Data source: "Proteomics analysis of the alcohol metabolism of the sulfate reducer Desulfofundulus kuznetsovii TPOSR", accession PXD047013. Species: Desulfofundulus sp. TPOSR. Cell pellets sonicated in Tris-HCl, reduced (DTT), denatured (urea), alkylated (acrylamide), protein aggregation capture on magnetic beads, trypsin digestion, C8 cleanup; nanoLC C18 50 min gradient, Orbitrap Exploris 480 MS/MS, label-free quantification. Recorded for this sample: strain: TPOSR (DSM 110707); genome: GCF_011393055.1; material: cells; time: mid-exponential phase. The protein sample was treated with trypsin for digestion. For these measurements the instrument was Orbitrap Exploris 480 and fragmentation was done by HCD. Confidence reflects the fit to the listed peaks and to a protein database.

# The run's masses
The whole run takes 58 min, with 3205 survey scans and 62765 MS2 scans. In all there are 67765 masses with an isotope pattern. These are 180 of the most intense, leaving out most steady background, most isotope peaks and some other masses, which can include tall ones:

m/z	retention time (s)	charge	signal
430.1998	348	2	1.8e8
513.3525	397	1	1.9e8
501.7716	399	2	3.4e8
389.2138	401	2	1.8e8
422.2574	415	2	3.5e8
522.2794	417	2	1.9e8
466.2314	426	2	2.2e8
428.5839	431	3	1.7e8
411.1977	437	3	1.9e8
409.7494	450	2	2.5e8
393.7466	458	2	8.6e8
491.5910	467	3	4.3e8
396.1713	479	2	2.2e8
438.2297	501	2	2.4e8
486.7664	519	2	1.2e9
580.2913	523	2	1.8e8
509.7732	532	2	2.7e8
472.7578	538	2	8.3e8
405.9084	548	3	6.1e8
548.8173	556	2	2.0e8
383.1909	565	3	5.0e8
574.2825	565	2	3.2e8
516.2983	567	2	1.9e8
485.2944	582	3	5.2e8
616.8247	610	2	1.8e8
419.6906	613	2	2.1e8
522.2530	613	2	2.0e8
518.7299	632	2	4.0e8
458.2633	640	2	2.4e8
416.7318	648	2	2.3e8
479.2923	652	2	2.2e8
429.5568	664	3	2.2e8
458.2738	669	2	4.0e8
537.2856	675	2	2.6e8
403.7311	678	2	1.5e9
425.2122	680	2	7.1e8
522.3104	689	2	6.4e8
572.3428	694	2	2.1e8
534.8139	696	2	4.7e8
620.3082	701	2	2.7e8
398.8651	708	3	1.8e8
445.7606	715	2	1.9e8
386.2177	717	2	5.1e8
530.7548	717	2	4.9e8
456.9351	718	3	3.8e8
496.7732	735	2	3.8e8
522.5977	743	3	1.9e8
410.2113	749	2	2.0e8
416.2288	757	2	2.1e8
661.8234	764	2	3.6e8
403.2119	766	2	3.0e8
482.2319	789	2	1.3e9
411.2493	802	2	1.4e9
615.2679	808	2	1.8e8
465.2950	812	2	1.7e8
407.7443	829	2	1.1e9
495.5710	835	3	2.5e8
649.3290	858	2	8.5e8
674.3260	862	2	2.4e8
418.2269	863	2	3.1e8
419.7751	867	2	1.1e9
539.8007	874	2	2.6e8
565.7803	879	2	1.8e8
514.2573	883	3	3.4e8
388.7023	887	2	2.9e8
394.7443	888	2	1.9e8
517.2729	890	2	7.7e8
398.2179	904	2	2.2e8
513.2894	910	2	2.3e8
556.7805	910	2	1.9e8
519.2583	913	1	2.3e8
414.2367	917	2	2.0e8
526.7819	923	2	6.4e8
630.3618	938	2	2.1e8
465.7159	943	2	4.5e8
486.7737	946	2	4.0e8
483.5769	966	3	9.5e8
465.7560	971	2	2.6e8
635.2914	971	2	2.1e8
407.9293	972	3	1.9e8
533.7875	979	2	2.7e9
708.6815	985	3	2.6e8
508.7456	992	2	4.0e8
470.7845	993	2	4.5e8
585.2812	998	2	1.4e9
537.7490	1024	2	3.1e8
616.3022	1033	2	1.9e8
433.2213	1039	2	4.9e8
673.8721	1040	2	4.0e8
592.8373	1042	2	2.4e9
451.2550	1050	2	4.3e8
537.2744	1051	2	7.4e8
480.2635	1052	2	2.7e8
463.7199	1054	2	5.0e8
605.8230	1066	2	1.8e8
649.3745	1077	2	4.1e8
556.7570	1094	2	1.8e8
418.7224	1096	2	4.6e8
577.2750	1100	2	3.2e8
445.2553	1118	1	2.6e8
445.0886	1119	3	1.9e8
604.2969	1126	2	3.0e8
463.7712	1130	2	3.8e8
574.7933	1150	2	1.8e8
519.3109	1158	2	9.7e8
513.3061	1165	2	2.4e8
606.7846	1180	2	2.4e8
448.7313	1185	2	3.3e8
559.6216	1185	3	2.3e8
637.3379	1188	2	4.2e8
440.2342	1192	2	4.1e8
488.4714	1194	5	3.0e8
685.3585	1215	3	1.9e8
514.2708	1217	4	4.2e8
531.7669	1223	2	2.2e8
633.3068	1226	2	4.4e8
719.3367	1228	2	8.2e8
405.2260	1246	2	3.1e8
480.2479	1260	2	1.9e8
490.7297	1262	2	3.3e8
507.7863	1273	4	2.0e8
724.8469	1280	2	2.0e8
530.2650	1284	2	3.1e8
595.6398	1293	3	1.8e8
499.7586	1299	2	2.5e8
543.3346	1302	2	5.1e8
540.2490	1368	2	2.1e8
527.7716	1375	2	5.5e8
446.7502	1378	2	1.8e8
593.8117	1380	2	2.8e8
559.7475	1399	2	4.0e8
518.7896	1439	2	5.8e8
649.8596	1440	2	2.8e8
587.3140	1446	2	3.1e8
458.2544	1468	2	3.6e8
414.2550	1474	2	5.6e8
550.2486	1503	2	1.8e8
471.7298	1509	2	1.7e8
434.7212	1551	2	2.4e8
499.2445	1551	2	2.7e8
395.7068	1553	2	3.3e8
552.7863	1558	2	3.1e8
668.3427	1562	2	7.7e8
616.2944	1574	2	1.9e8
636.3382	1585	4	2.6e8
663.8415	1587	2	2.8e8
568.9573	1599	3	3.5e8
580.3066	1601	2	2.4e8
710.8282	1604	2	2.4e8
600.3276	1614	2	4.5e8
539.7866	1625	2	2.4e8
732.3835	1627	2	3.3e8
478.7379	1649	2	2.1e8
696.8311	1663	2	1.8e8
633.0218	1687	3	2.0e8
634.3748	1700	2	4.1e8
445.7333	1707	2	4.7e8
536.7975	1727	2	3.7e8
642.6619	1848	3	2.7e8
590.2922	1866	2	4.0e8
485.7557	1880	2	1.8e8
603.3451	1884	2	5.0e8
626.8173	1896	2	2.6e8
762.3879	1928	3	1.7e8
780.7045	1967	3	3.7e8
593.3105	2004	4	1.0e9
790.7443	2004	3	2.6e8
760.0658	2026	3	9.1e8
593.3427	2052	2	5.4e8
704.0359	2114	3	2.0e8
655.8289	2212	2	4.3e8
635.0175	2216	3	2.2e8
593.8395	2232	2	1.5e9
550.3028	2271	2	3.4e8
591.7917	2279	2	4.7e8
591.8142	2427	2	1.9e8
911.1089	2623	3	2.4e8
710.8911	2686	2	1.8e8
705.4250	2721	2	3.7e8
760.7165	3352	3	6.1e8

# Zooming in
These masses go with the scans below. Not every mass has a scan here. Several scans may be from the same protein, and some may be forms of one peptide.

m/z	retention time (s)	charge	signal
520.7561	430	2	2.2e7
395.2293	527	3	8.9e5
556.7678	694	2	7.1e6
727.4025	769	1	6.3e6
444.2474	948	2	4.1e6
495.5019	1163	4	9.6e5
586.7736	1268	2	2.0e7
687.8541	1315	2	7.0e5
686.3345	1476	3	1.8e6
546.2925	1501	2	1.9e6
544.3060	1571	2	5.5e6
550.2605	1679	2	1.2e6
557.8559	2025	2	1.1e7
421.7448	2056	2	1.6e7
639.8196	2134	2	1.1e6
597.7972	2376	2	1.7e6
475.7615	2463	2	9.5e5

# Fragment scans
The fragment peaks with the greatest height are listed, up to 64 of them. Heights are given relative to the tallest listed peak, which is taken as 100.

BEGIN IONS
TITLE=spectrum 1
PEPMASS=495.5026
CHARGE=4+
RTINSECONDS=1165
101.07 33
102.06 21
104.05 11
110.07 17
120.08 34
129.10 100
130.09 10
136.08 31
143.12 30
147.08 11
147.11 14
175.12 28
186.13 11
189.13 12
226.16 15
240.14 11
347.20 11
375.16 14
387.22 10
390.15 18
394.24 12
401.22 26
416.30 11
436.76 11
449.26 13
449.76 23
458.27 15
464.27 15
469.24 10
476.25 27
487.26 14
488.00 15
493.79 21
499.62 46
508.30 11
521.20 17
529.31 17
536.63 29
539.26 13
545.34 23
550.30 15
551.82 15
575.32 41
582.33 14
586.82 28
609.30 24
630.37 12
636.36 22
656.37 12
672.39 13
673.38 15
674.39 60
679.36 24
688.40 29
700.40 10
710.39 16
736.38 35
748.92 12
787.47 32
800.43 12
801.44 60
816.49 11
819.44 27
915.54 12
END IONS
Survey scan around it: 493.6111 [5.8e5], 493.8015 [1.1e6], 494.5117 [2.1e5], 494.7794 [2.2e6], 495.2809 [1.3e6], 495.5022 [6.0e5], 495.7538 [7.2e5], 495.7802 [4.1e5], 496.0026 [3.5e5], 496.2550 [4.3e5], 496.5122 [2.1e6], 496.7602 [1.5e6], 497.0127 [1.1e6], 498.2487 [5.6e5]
Sequence: DHHMLDQSAQKIVETAR (99%)
Explained peaks: y1 (175.12), y3 (347.20), y4 (476.25), y5 (575.32), y6 (688.40), y7 (816.49), y9++ (508.30), y10++ (551.82), b3 (390.15), b4 (521.20), b6++ (375.16), y8-NH3++ (464.27), imm(Q) (101.07), imm(E) (102.06), imm(M) (104.05), imm(H) (110.07)

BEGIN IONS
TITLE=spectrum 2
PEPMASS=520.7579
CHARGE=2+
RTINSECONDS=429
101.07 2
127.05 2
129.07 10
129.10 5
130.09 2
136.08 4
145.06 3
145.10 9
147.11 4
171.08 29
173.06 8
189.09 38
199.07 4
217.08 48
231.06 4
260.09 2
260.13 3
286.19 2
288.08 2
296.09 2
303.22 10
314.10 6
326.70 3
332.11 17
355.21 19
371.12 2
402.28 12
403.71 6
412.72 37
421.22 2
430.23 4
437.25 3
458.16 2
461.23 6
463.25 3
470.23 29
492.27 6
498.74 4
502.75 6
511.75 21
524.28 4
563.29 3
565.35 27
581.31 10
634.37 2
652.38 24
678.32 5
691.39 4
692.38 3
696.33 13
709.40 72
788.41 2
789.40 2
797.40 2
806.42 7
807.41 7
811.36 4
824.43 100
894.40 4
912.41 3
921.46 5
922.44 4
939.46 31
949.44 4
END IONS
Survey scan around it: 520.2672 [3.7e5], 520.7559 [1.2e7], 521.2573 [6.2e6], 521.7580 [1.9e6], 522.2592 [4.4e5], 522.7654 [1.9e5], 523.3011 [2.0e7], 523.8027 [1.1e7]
Sequence: TDDGSYVRK (99%)
Explained peaks: y1 (147.11), y2 (303.22), y3 (402.28), y4 (565.35), y5 (652.38), y5++ (326.70), y6 (709.40), y6++ (355.21), y7 (824.43), y7++ (412.72), y8 (939.46), y8++ (470.23), b2 (217.08), b3 (332.11), b8 (894.40), y1-H2O (129.10), y1-NH3 (130.09), y2-NH3 (286.19), y5-H2O (634.37), y6-H2O (691.39), y6-NH3 (692.38), y7-H2O (806.42), y7-NH3 (807.41), y7-H2O++ (403.71), y8-H2O (921.46), y8-H2O++ (461.23), b2-H2O (199.07), b3-H2O (314.10), b4-H2O (371.12), b5-H2O (458.16), a2 (189.09), precursor-H2O++ (511.75), internal GS-H2O (127.05), internal GS (145.06), internal DG (173.06), internal DD (231.06), internal DGS (260.09), internal DDG (288.08), imm(Y) (136.08)

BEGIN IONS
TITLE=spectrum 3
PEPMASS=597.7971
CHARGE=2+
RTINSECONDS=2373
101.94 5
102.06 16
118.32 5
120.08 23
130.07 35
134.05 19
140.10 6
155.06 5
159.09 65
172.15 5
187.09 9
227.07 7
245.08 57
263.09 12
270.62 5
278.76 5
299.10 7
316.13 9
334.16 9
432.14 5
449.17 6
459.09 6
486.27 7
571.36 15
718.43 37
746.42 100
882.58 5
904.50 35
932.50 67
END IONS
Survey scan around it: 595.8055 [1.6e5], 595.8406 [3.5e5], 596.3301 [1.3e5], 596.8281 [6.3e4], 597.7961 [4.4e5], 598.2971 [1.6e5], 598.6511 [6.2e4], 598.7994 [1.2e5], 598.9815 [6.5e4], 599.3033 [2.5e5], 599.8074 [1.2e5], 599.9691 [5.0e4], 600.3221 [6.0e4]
Sequence: TRDLLFWED (98%)
Explained peaks: y1 (134.05), y2 (263.09), y3 (449.17), b4 (486.27), b6 (746.42), b7 (932.50), y2-H2O (245.08), a6 (718.43), a7 (904.50), internal WE (316.13), internal FW (334.16), imm(E) (102.06), imm(F) (120.08), imm(W) (159.09)

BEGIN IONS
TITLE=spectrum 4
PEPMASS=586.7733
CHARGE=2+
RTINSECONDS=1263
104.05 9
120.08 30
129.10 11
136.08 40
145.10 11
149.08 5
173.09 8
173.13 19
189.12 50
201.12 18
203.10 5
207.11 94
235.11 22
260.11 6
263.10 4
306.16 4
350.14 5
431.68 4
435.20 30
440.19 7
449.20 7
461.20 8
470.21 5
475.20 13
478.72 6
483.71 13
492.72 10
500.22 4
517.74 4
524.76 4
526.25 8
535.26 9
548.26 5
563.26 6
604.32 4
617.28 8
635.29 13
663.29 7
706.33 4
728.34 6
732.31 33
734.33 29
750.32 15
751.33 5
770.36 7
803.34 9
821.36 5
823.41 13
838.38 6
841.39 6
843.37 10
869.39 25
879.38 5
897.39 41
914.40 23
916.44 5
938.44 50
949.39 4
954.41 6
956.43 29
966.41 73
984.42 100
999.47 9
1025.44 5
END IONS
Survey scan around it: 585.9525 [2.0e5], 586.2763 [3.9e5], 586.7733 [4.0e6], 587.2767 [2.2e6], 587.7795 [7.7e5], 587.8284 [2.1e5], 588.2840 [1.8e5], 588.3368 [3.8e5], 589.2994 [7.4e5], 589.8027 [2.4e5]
Sequence: SFDGRGNYSLG (99%)
Explained peaks: y2 (189.12), y8 (823.41), y9 (938.44), b2 (235.11), b3 (350.14), b5 (563.26), b7 (734.33), b8 (897.39), b8++ (449.20), b9 (984.42), b9++ (492.72), y5-H2O (535.26), b8-H2O (879.38), b8-H2O++ (440.19), b9-H2O (966.41), b9-H2O++ (483.71), a2 (207.11), a7 (706.33), a8 (869.39), a9 (956.43), internal SL-CO (173.13), internal SL (201.12), internal FD (263.10), imm(F) (120.08), imm(Y) (136.08)

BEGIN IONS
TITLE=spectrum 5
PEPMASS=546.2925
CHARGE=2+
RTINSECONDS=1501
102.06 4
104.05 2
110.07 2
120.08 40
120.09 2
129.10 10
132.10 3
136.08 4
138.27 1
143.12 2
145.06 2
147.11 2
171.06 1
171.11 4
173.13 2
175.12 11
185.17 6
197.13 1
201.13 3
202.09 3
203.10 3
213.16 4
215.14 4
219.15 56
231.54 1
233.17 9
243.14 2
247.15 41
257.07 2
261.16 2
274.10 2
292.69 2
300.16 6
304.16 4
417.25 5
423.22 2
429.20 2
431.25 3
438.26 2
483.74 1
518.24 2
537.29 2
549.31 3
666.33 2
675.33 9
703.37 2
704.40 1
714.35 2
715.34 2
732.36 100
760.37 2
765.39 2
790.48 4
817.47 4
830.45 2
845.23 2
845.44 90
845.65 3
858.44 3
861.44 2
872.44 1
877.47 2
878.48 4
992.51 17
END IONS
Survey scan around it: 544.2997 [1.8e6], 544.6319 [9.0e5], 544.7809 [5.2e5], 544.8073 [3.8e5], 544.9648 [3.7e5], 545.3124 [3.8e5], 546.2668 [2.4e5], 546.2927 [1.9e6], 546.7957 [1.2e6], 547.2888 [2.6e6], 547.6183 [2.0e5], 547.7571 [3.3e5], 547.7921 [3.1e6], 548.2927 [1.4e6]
Sequence: VFIGEEIER (99%)
Explained peaks: y1 (175.12), y2 (304.16), y6 (732.36), y7 (845.44), y7++ (423.22), y8 (992.51), b2 (247.15), b4 (417.25), y6-H2O (714.35), y6-NH3 (715.34), a2 (219.15), precursor-H2O++ (537.29), internal IG-CO (143.12), internal IG (171.11), internal EI-CO (215.14), internal EI (243.14), internal FI (261.16), internal IGE (300.16), imm(E) (102.06), imm(F) (120.08)

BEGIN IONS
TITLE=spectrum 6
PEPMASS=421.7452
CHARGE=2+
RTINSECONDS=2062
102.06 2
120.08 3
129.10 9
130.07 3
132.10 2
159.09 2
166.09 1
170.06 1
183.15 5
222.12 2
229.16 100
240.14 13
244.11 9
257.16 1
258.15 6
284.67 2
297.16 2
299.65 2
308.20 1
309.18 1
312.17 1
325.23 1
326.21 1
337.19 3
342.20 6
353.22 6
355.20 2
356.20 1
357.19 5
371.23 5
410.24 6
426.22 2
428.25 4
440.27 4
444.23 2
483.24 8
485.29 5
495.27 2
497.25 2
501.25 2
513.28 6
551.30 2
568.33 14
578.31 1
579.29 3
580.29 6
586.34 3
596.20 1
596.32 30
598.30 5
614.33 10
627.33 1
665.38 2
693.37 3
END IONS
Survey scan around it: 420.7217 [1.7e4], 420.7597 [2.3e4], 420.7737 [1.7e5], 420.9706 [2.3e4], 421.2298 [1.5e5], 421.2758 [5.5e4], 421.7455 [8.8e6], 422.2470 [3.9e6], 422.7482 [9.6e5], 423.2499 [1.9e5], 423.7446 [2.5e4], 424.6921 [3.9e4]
Sequence: TRDAGLPL (90%)
Explained peaks: y1 (132.10), y2 (229.16), b4 (444.23), b5 (501.25), b6 (614.33), b7++ (356.20), b4-H2O (426.22), b5-H2O (483.24), b6-H2O (596.32), b7-H2O (693.37), a6 (586.34)

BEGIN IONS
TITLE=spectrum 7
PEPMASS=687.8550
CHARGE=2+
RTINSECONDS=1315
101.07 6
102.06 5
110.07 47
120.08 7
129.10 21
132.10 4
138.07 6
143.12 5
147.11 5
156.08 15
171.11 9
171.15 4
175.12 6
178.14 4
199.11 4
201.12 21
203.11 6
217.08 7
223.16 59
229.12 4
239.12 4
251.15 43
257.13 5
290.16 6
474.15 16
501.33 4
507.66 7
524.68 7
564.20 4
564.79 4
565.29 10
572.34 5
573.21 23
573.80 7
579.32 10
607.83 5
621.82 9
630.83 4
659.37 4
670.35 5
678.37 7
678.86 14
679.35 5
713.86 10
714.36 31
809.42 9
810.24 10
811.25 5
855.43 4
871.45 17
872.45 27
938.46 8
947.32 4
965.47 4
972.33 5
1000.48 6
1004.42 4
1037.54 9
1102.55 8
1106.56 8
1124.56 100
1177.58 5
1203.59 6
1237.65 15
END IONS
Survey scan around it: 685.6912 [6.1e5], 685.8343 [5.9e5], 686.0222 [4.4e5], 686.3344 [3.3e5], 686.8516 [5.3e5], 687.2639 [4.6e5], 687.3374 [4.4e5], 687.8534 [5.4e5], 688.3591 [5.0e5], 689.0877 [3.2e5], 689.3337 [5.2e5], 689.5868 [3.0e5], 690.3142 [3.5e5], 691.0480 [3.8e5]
Sequence: HISVETEFGTVR (99%)
Explained peaks: y1 (175.12), y5 (579.32), y7 (809.42), y8 (938.46), y9 (1037.54), y10 (1124.56), y11 (1237.65), b2 (251.15), b9 (1000.48), y10-H2O (1106.56), a2 (223.16), precursor-H2O++ (678.86), precursor-NH3++ (679.35), internal IS (201.12), internal VE (229.12), imm(E) (102.06), imm(H) (110.07), imm(F) (120.08)

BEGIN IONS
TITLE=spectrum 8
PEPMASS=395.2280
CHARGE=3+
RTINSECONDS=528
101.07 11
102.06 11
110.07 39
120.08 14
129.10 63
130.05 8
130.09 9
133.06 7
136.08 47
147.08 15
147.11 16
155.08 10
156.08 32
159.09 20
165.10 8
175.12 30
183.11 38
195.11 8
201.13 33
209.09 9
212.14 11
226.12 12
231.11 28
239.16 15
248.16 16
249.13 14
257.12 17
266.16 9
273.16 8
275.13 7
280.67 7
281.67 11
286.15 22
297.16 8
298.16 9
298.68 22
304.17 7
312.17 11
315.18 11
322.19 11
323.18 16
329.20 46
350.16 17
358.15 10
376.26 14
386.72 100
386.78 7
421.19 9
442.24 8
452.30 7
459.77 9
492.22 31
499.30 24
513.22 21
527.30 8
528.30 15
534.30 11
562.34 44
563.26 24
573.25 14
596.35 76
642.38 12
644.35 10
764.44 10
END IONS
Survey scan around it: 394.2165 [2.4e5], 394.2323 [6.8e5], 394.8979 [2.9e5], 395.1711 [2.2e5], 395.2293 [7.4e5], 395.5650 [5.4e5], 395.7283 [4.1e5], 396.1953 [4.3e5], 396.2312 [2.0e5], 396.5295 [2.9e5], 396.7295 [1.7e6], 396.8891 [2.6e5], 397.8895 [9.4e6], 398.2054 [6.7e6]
Sequence: KHPPQPGLPGR (90%)
Explained peaks: y1 (175.12), y3 (329.20), y3++ (165.10), y5 (499.30), y6 (596.35), y6++ (298.68), y9++ (459.77), y10++ (528.30), b2 (266.16), y3-NH3 (312.17), b5-NH3++ (286.15), internal PPQ (323.18), imm(Q) (101.07), imm(H) (110.07)

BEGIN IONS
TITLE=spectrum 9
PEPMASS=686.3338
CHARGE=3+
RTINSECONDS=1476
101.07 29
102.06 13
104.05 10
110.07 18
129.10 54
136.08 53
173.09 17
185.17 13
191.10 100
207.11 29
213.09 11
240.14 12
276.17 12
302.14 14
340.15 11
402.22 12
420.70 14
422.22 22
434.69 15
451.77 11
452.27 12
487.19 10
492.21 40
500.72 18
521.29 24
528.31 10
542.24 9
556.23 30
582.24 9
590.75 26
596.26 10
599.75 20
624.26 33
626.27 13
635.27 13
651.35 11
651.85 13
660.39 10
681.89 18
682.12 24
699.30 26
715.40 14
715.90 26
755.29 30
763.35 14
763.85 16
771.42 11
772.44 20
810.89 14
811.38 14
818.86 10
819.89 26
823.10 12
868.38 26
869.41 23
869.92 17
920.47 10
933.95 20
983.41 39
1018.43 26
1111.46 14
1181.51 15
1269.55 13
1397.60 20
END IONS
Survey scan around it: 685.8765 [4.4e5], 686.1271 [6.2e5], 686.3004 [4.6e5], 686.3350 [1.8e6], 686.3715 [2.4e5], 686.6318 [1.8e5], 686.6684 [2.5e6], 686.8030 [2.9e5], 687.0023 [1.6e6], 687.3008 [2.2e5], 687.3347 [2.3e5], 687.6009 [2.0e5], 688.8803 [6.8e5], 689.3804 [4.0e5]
Sequence: AYDHHMLDQSAQKIVETA (99%)
Explained peaks: y2 (191.10), y6 (660.39), y12++ (651.85), b4 (487.19), b5 (624.26), b6 (755.29), b7 (868.38), b7++ (434.69), b8 (983.41), b8++ (492.21), b9 (1111.46), b9++ (556.23), b10++ (599.75), b11 (1269.55), b11++ (635.27), b12 (1397.60), b12++ (699.30), b13++ (763.35), b14++ (819.89), b16++ (933.95), y2-H2O (173.09), y3-H2O (302.14), y7-NH3 (771.42), b10-H2O++ (590.75), b11-H2O++ (626.27), b14-H2O++ (810.89), b14-NH3++ (811.38), a2 (207.11), a5 (596.26), imm(Q) (101.07), imm(E) (102.06), imm(M) (104.05), imm(H) (110.07), imm(Y) (136.08)

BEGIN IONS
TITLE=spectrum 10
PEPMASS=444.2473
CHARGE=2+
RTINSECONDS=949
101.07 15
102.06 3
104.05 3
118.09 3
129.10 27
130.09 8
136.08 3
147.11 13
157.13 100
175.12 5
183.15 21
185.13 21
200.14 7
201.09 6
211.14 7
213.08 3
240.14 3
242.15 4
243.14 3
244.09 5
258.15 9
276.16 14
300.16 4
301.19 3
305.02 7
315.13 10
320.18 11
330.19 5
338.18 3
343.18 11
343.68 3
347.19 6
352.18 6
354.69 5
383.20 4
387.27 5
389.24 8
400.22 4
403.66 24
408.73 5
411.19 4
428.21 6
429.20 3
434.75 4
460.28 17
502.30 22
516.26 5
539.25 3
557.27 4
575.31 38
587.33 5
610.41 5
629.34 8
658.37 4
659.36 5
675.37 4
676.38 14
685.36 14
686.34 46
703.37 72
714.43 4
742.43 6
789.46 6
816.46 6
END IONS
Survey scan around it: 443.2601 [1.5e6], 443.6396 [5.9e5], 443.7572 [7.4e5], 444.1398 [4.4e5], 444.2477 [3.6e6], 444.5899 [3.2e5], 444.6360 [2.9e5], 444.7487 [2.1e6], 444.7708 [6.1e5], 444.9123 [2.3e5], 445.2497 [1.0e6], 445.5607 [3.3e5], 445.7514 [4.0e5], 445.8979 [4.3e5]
Sequence: ALQDALEK (99%)
Explained peaks: y1 (147.11), y2 (276.16), y3 (389.24), y4 (460.28), y5 (575.31), y6 (703.37), y6++ (352.18), y7 (816.46), y7++ (408.73), b2 (185.13), b4 (428.21), y1-H2O (129.10), y1-NH3 (130.09), y2-H2O (258.15), y6-H2O (685.36), y6-NH3 (686.34), y6-H2O++ (343.18), b4-NH3 (411.19), a2 (157.13), a4 (400.22), internal LQ (242.15), internal LE (243.14), internal QD (244.09), internal DAL (300.16), internal QDA (315.13), imm(Q) (101.07), imm(E) (102.06)

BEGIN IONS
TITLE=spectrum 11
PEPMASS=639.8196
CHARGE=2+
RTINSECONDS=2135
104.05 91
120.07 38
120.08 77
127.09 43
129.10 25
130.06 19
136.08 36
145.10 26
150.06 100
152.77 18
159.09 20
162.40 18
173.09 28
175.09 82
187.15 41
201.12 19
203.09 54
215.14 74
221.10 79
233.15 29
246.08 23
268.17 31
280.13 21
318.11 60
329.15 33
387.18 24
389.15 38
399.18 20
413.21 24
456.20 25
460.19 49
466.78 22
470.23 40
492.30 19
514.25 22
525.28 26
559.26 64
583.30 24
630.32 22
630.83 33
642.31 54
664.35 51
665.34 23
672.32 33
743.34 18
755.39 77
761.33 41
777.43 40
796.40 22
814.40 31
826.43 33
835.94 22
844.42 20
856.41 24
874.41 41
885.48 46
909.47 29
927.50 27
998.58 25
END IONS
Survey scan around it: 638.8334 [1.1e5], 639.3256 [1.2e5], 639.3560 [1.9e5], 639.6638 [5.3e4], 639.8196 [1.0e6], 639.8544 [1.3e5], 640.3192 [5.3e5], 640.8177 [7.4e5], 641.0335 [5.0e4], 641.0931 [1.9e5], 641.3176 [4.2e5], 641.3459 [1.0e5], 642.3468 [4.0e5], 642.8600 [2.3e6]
Sequence: AMDAAVSDLATIT (99%)
Explained peaks: y1 (120.07), y2 (233.15), b2 (203.09), b3 (318.11), b4 (389.15), b5 (460.19), b6 (559.26), b8 (761.33), b9 (874.41), y2-H2O (215.14), a2 (175.09), imm(M) (104.05)

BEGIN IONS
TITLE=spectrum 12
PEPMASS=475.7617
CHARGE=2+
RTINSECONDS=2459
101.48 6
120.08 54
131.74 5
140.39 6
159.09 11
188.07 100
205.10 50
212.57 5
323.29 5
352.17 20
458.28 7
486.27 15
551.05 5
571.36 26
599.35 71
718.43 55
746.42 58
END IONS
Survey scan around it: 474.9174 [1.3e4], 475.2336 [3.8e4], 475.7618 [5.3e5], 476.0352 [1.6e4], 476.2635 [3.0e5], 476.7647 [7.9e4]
Relative to scan 3, this peptide measures about 244.07 Da lighter. The peaks in common include scan 3's b4 and b6. Shifted by that mass: that scan's y3 to 205.10 (y1 here).
Sequence: TRDLLFW (95%)
Explained peaks: y1 (205.10), y2 (352.17), b4 (486.27), b5 (599.35), b6 (746.42), a5 (571.36), a6 (718.43), imm(F) (120.08), imm(W) (159.09)

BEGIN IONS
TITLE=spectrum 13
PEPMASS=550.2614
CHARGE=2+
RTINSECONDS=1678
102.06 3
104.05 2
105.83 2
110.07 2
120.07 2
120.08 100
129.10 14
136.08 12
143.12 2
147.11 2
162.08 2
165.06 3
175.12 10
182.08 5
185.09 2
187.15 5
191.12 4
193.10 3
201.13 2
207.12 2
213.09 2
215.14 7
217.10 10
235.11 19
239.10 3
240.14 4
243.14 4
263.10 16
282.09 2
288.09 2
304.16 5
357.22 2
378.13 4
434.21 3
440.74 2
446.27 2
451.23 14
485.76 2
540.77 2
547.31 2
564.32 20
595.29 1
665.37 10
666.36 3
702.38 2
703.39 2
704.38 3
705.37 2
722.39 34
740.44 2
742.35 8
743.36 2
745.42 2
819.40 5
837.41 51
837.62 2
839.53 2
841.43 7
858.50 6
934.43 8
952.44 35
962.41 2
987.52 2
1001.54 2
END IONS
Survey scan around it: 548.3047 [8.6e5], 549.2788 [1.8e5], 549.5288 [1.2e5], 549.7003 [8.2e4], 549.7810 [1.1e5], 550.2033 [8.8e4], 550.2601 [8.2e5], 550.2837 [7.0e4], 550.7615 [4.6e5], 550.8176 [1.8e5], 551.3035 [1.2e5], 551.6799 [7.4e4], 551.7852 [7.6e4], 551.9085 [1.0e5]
Sequence: FDDGTLFER (99%)
Explained peaks: y1 (175.12), y2 (304.16), y3 (451.23), y4 (564.32), y5 (665.37), y6 (722.39), y7 (837.41), y8 (952.44), b2 (263.10), b3 (378.13), y3-NH3 (434.21), y6-H2O (704.38), y7-H2O (819.40), y8-H2O (934.43), a2 (235.11), internal TL-CO (187.15), internal TL (215.14), imm(E) (102.06), imm(F) (120.08)

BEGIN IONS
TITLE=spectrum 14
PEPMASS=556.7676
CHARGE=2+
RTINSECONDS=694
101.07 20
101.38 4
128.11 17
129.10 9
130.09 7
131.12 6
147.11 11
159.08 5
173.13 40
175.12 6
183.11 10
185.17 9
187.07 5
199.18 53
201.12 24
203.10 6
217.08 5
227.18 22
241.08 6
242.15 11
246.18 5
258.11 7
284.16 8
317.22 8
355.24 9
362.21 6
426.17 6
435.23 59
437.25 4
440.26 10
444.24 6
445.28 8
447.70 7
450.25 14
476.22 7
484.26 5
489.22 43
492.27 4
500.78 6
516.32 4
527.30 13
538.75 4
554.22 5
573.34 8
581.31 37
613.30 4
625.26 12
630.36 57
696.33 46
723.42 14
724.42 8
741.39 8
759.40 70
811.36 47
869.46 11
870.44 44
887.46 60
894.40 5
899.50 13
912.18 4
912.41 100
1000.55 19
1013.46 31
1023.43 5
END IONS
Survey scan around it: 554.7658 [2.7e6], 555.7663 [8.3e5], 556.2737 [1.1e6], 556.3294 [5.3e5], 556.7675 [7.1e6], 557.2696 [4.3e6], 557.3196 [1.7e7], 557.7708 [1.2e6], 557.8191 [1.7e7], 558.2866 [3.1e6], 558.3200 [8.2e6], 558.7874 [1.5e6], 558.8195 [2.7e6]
Sequence: VTTDDGSYVR (99%)
Explained peaks: y1 (175.12), y3 (437.25), y5 (581.31), y6 (696.33), y7 (811.36), y8 (912.41), y9 (1013.46), b2 (201.12), y8-H2O (894.40), y8-H2O++ (447.70), b2-H2O (183.11), b3-H2O (284.16), a2 (173.13)

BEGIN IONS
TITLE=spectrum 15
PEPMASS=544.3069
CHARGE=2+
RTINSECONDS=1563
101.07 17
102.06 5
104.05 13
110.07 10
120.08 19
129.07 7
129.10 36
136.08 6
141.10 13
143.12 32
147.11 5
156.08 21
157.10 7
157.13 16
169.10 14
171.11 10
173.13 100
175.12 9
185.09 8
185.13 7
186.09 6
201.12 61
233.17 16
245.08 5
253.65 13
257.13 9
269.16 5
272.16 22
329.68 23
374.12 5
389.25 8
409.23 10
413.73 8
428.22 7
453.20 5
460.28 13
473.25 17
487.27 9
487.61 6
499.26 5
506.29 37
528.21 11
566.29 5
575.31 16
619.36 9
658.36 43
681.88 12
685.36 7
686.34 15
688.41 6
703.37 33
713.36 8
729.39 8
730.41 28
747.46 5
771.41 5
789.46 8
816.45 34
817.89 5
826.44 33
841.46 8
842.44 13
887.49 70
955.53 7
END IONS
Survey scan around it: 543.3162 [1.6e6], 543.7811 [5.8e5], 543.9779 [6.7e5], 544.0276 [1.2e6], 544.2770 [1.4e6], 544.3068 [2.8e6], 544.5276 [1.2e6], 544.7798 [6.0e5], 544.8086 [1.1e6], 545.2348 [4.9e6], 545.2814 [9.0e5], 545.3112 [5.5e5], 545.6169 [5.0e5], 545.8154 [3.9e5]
Relative to scan 10, the neutral mass is about 200.12 Da heavier. Recurring here: that scan's y1, y4, y5, y6 and y7.
Sequence: SLALQDALEK (99%)
Explained peaks: y1 (147.11), y4 (460.28), y5 (575.31), y6 (703.37), y7 (816.45), y8 (887.49), b2 (201.12), b3 (272.16), y1-H2O (129.10), y6-H2O (685.36), y6-NH3 (686.34), a2 (173.13), internal ALQD (428.22), imm(Q) (101.07), imm(E) (102.06)

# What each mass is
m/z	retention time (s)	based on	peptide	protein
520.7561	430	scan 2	TDDGSYVRK	Ferredoxin--NADP+ reductase (A0A1M6I5J4)
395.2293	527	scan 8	KHPPQPGLPGR	Flagellar Assembly Protein A N-terminal region domain-containing protein (A0A1M6EZ79)
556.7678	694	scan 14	VTTDDGSYVR	Ferredoxin--NADP+ reductase (A0A1M6I5J4)
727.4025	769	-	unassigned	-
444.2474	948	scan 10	ALQDALEK	pyrH
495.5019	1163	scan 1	DHHMLDQSAQKIVETAR	rpsJ
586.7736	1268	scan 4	SFDGRGNYSLG	rplE
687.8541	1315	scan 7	HISVETEFGTVR	larC
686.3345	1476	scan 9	AYDHHMLDQSAQKIVETA	rpsJ
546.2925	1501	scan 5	VFIGEEIER	larC
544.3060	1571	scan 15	SLALQDALEK	pyrH
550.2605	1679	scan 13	FDDGTLFER	Flagellar Assembly Protein A N-terminal region domain-containing protein (A0A1M6EZ79)
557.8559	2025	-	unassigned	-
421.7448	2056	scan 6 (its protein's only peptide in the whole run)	TRDAGLPL	Diguanylate cyclase with GAF sensor (A0A1M6I283) (rests on one peptide)
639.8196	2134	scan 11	AMDAAVSDLATIT	rplE
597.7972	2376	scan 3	TRDLLFWED	Ferredoxin--NADP+ reductase (A0A1M6I5J4)
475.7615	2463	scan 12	TRDLLFW	Ferredoxin--NADP+ reductase (A0A1M6I5J4)

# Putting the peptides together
- Scans 1 and 9: 2 peptides of Small ribosomal subunit protein uS10 (rpsJ, A0A1M6G7F8, Desulfofundulus thermosubterraneus). These scans cover residues 12-30 of its 102 residues.
- Scans 2, 3, 12 and 14: 4 peptides of Ferredoxin--NADP+ reductase (SAMN02745219_02205, A0A1M6I5J4, Desulfofundulus thermosubterraneus). These scans cover residues 135-143 and 154-164 of its 283 residues.
- Scans 4 and 11: 2 peptides of Large ribosomal subunit protein uL5 (rplE, A0A1M6G908, Desulfofundulus thermosubterraneus). These scans cover residues 49-61 and 121-131 of its 180 residues.
- Scans 5 and 7: 2 peptides of Pyridinium-3,5-bisthiocarboxylic acid mononucleotide nickel insertion protein (larC, A0A6N7IRT5, Desulfofundulus thermobenzoicus). These scans cover residues 233-241 and 334-345 of its 400 residues.
- Scans 8 and 13: 2 peptides of Flagellar Assembly Protein A N-terminal region domain-containing protein (SAMN02745219_01335, A0A1M6EZ79, Desulfofundulus thermosubterraneus). These scans cover residues 83-91 and 119-129 of its 496 residues.
- Scans 10 and 15: 2 peptides of Uridylate kinase (pyrH, A0A1M6B361, Desulfofundulus thermosubterraneus). These scans cover residues 86-95 of its 243 residues.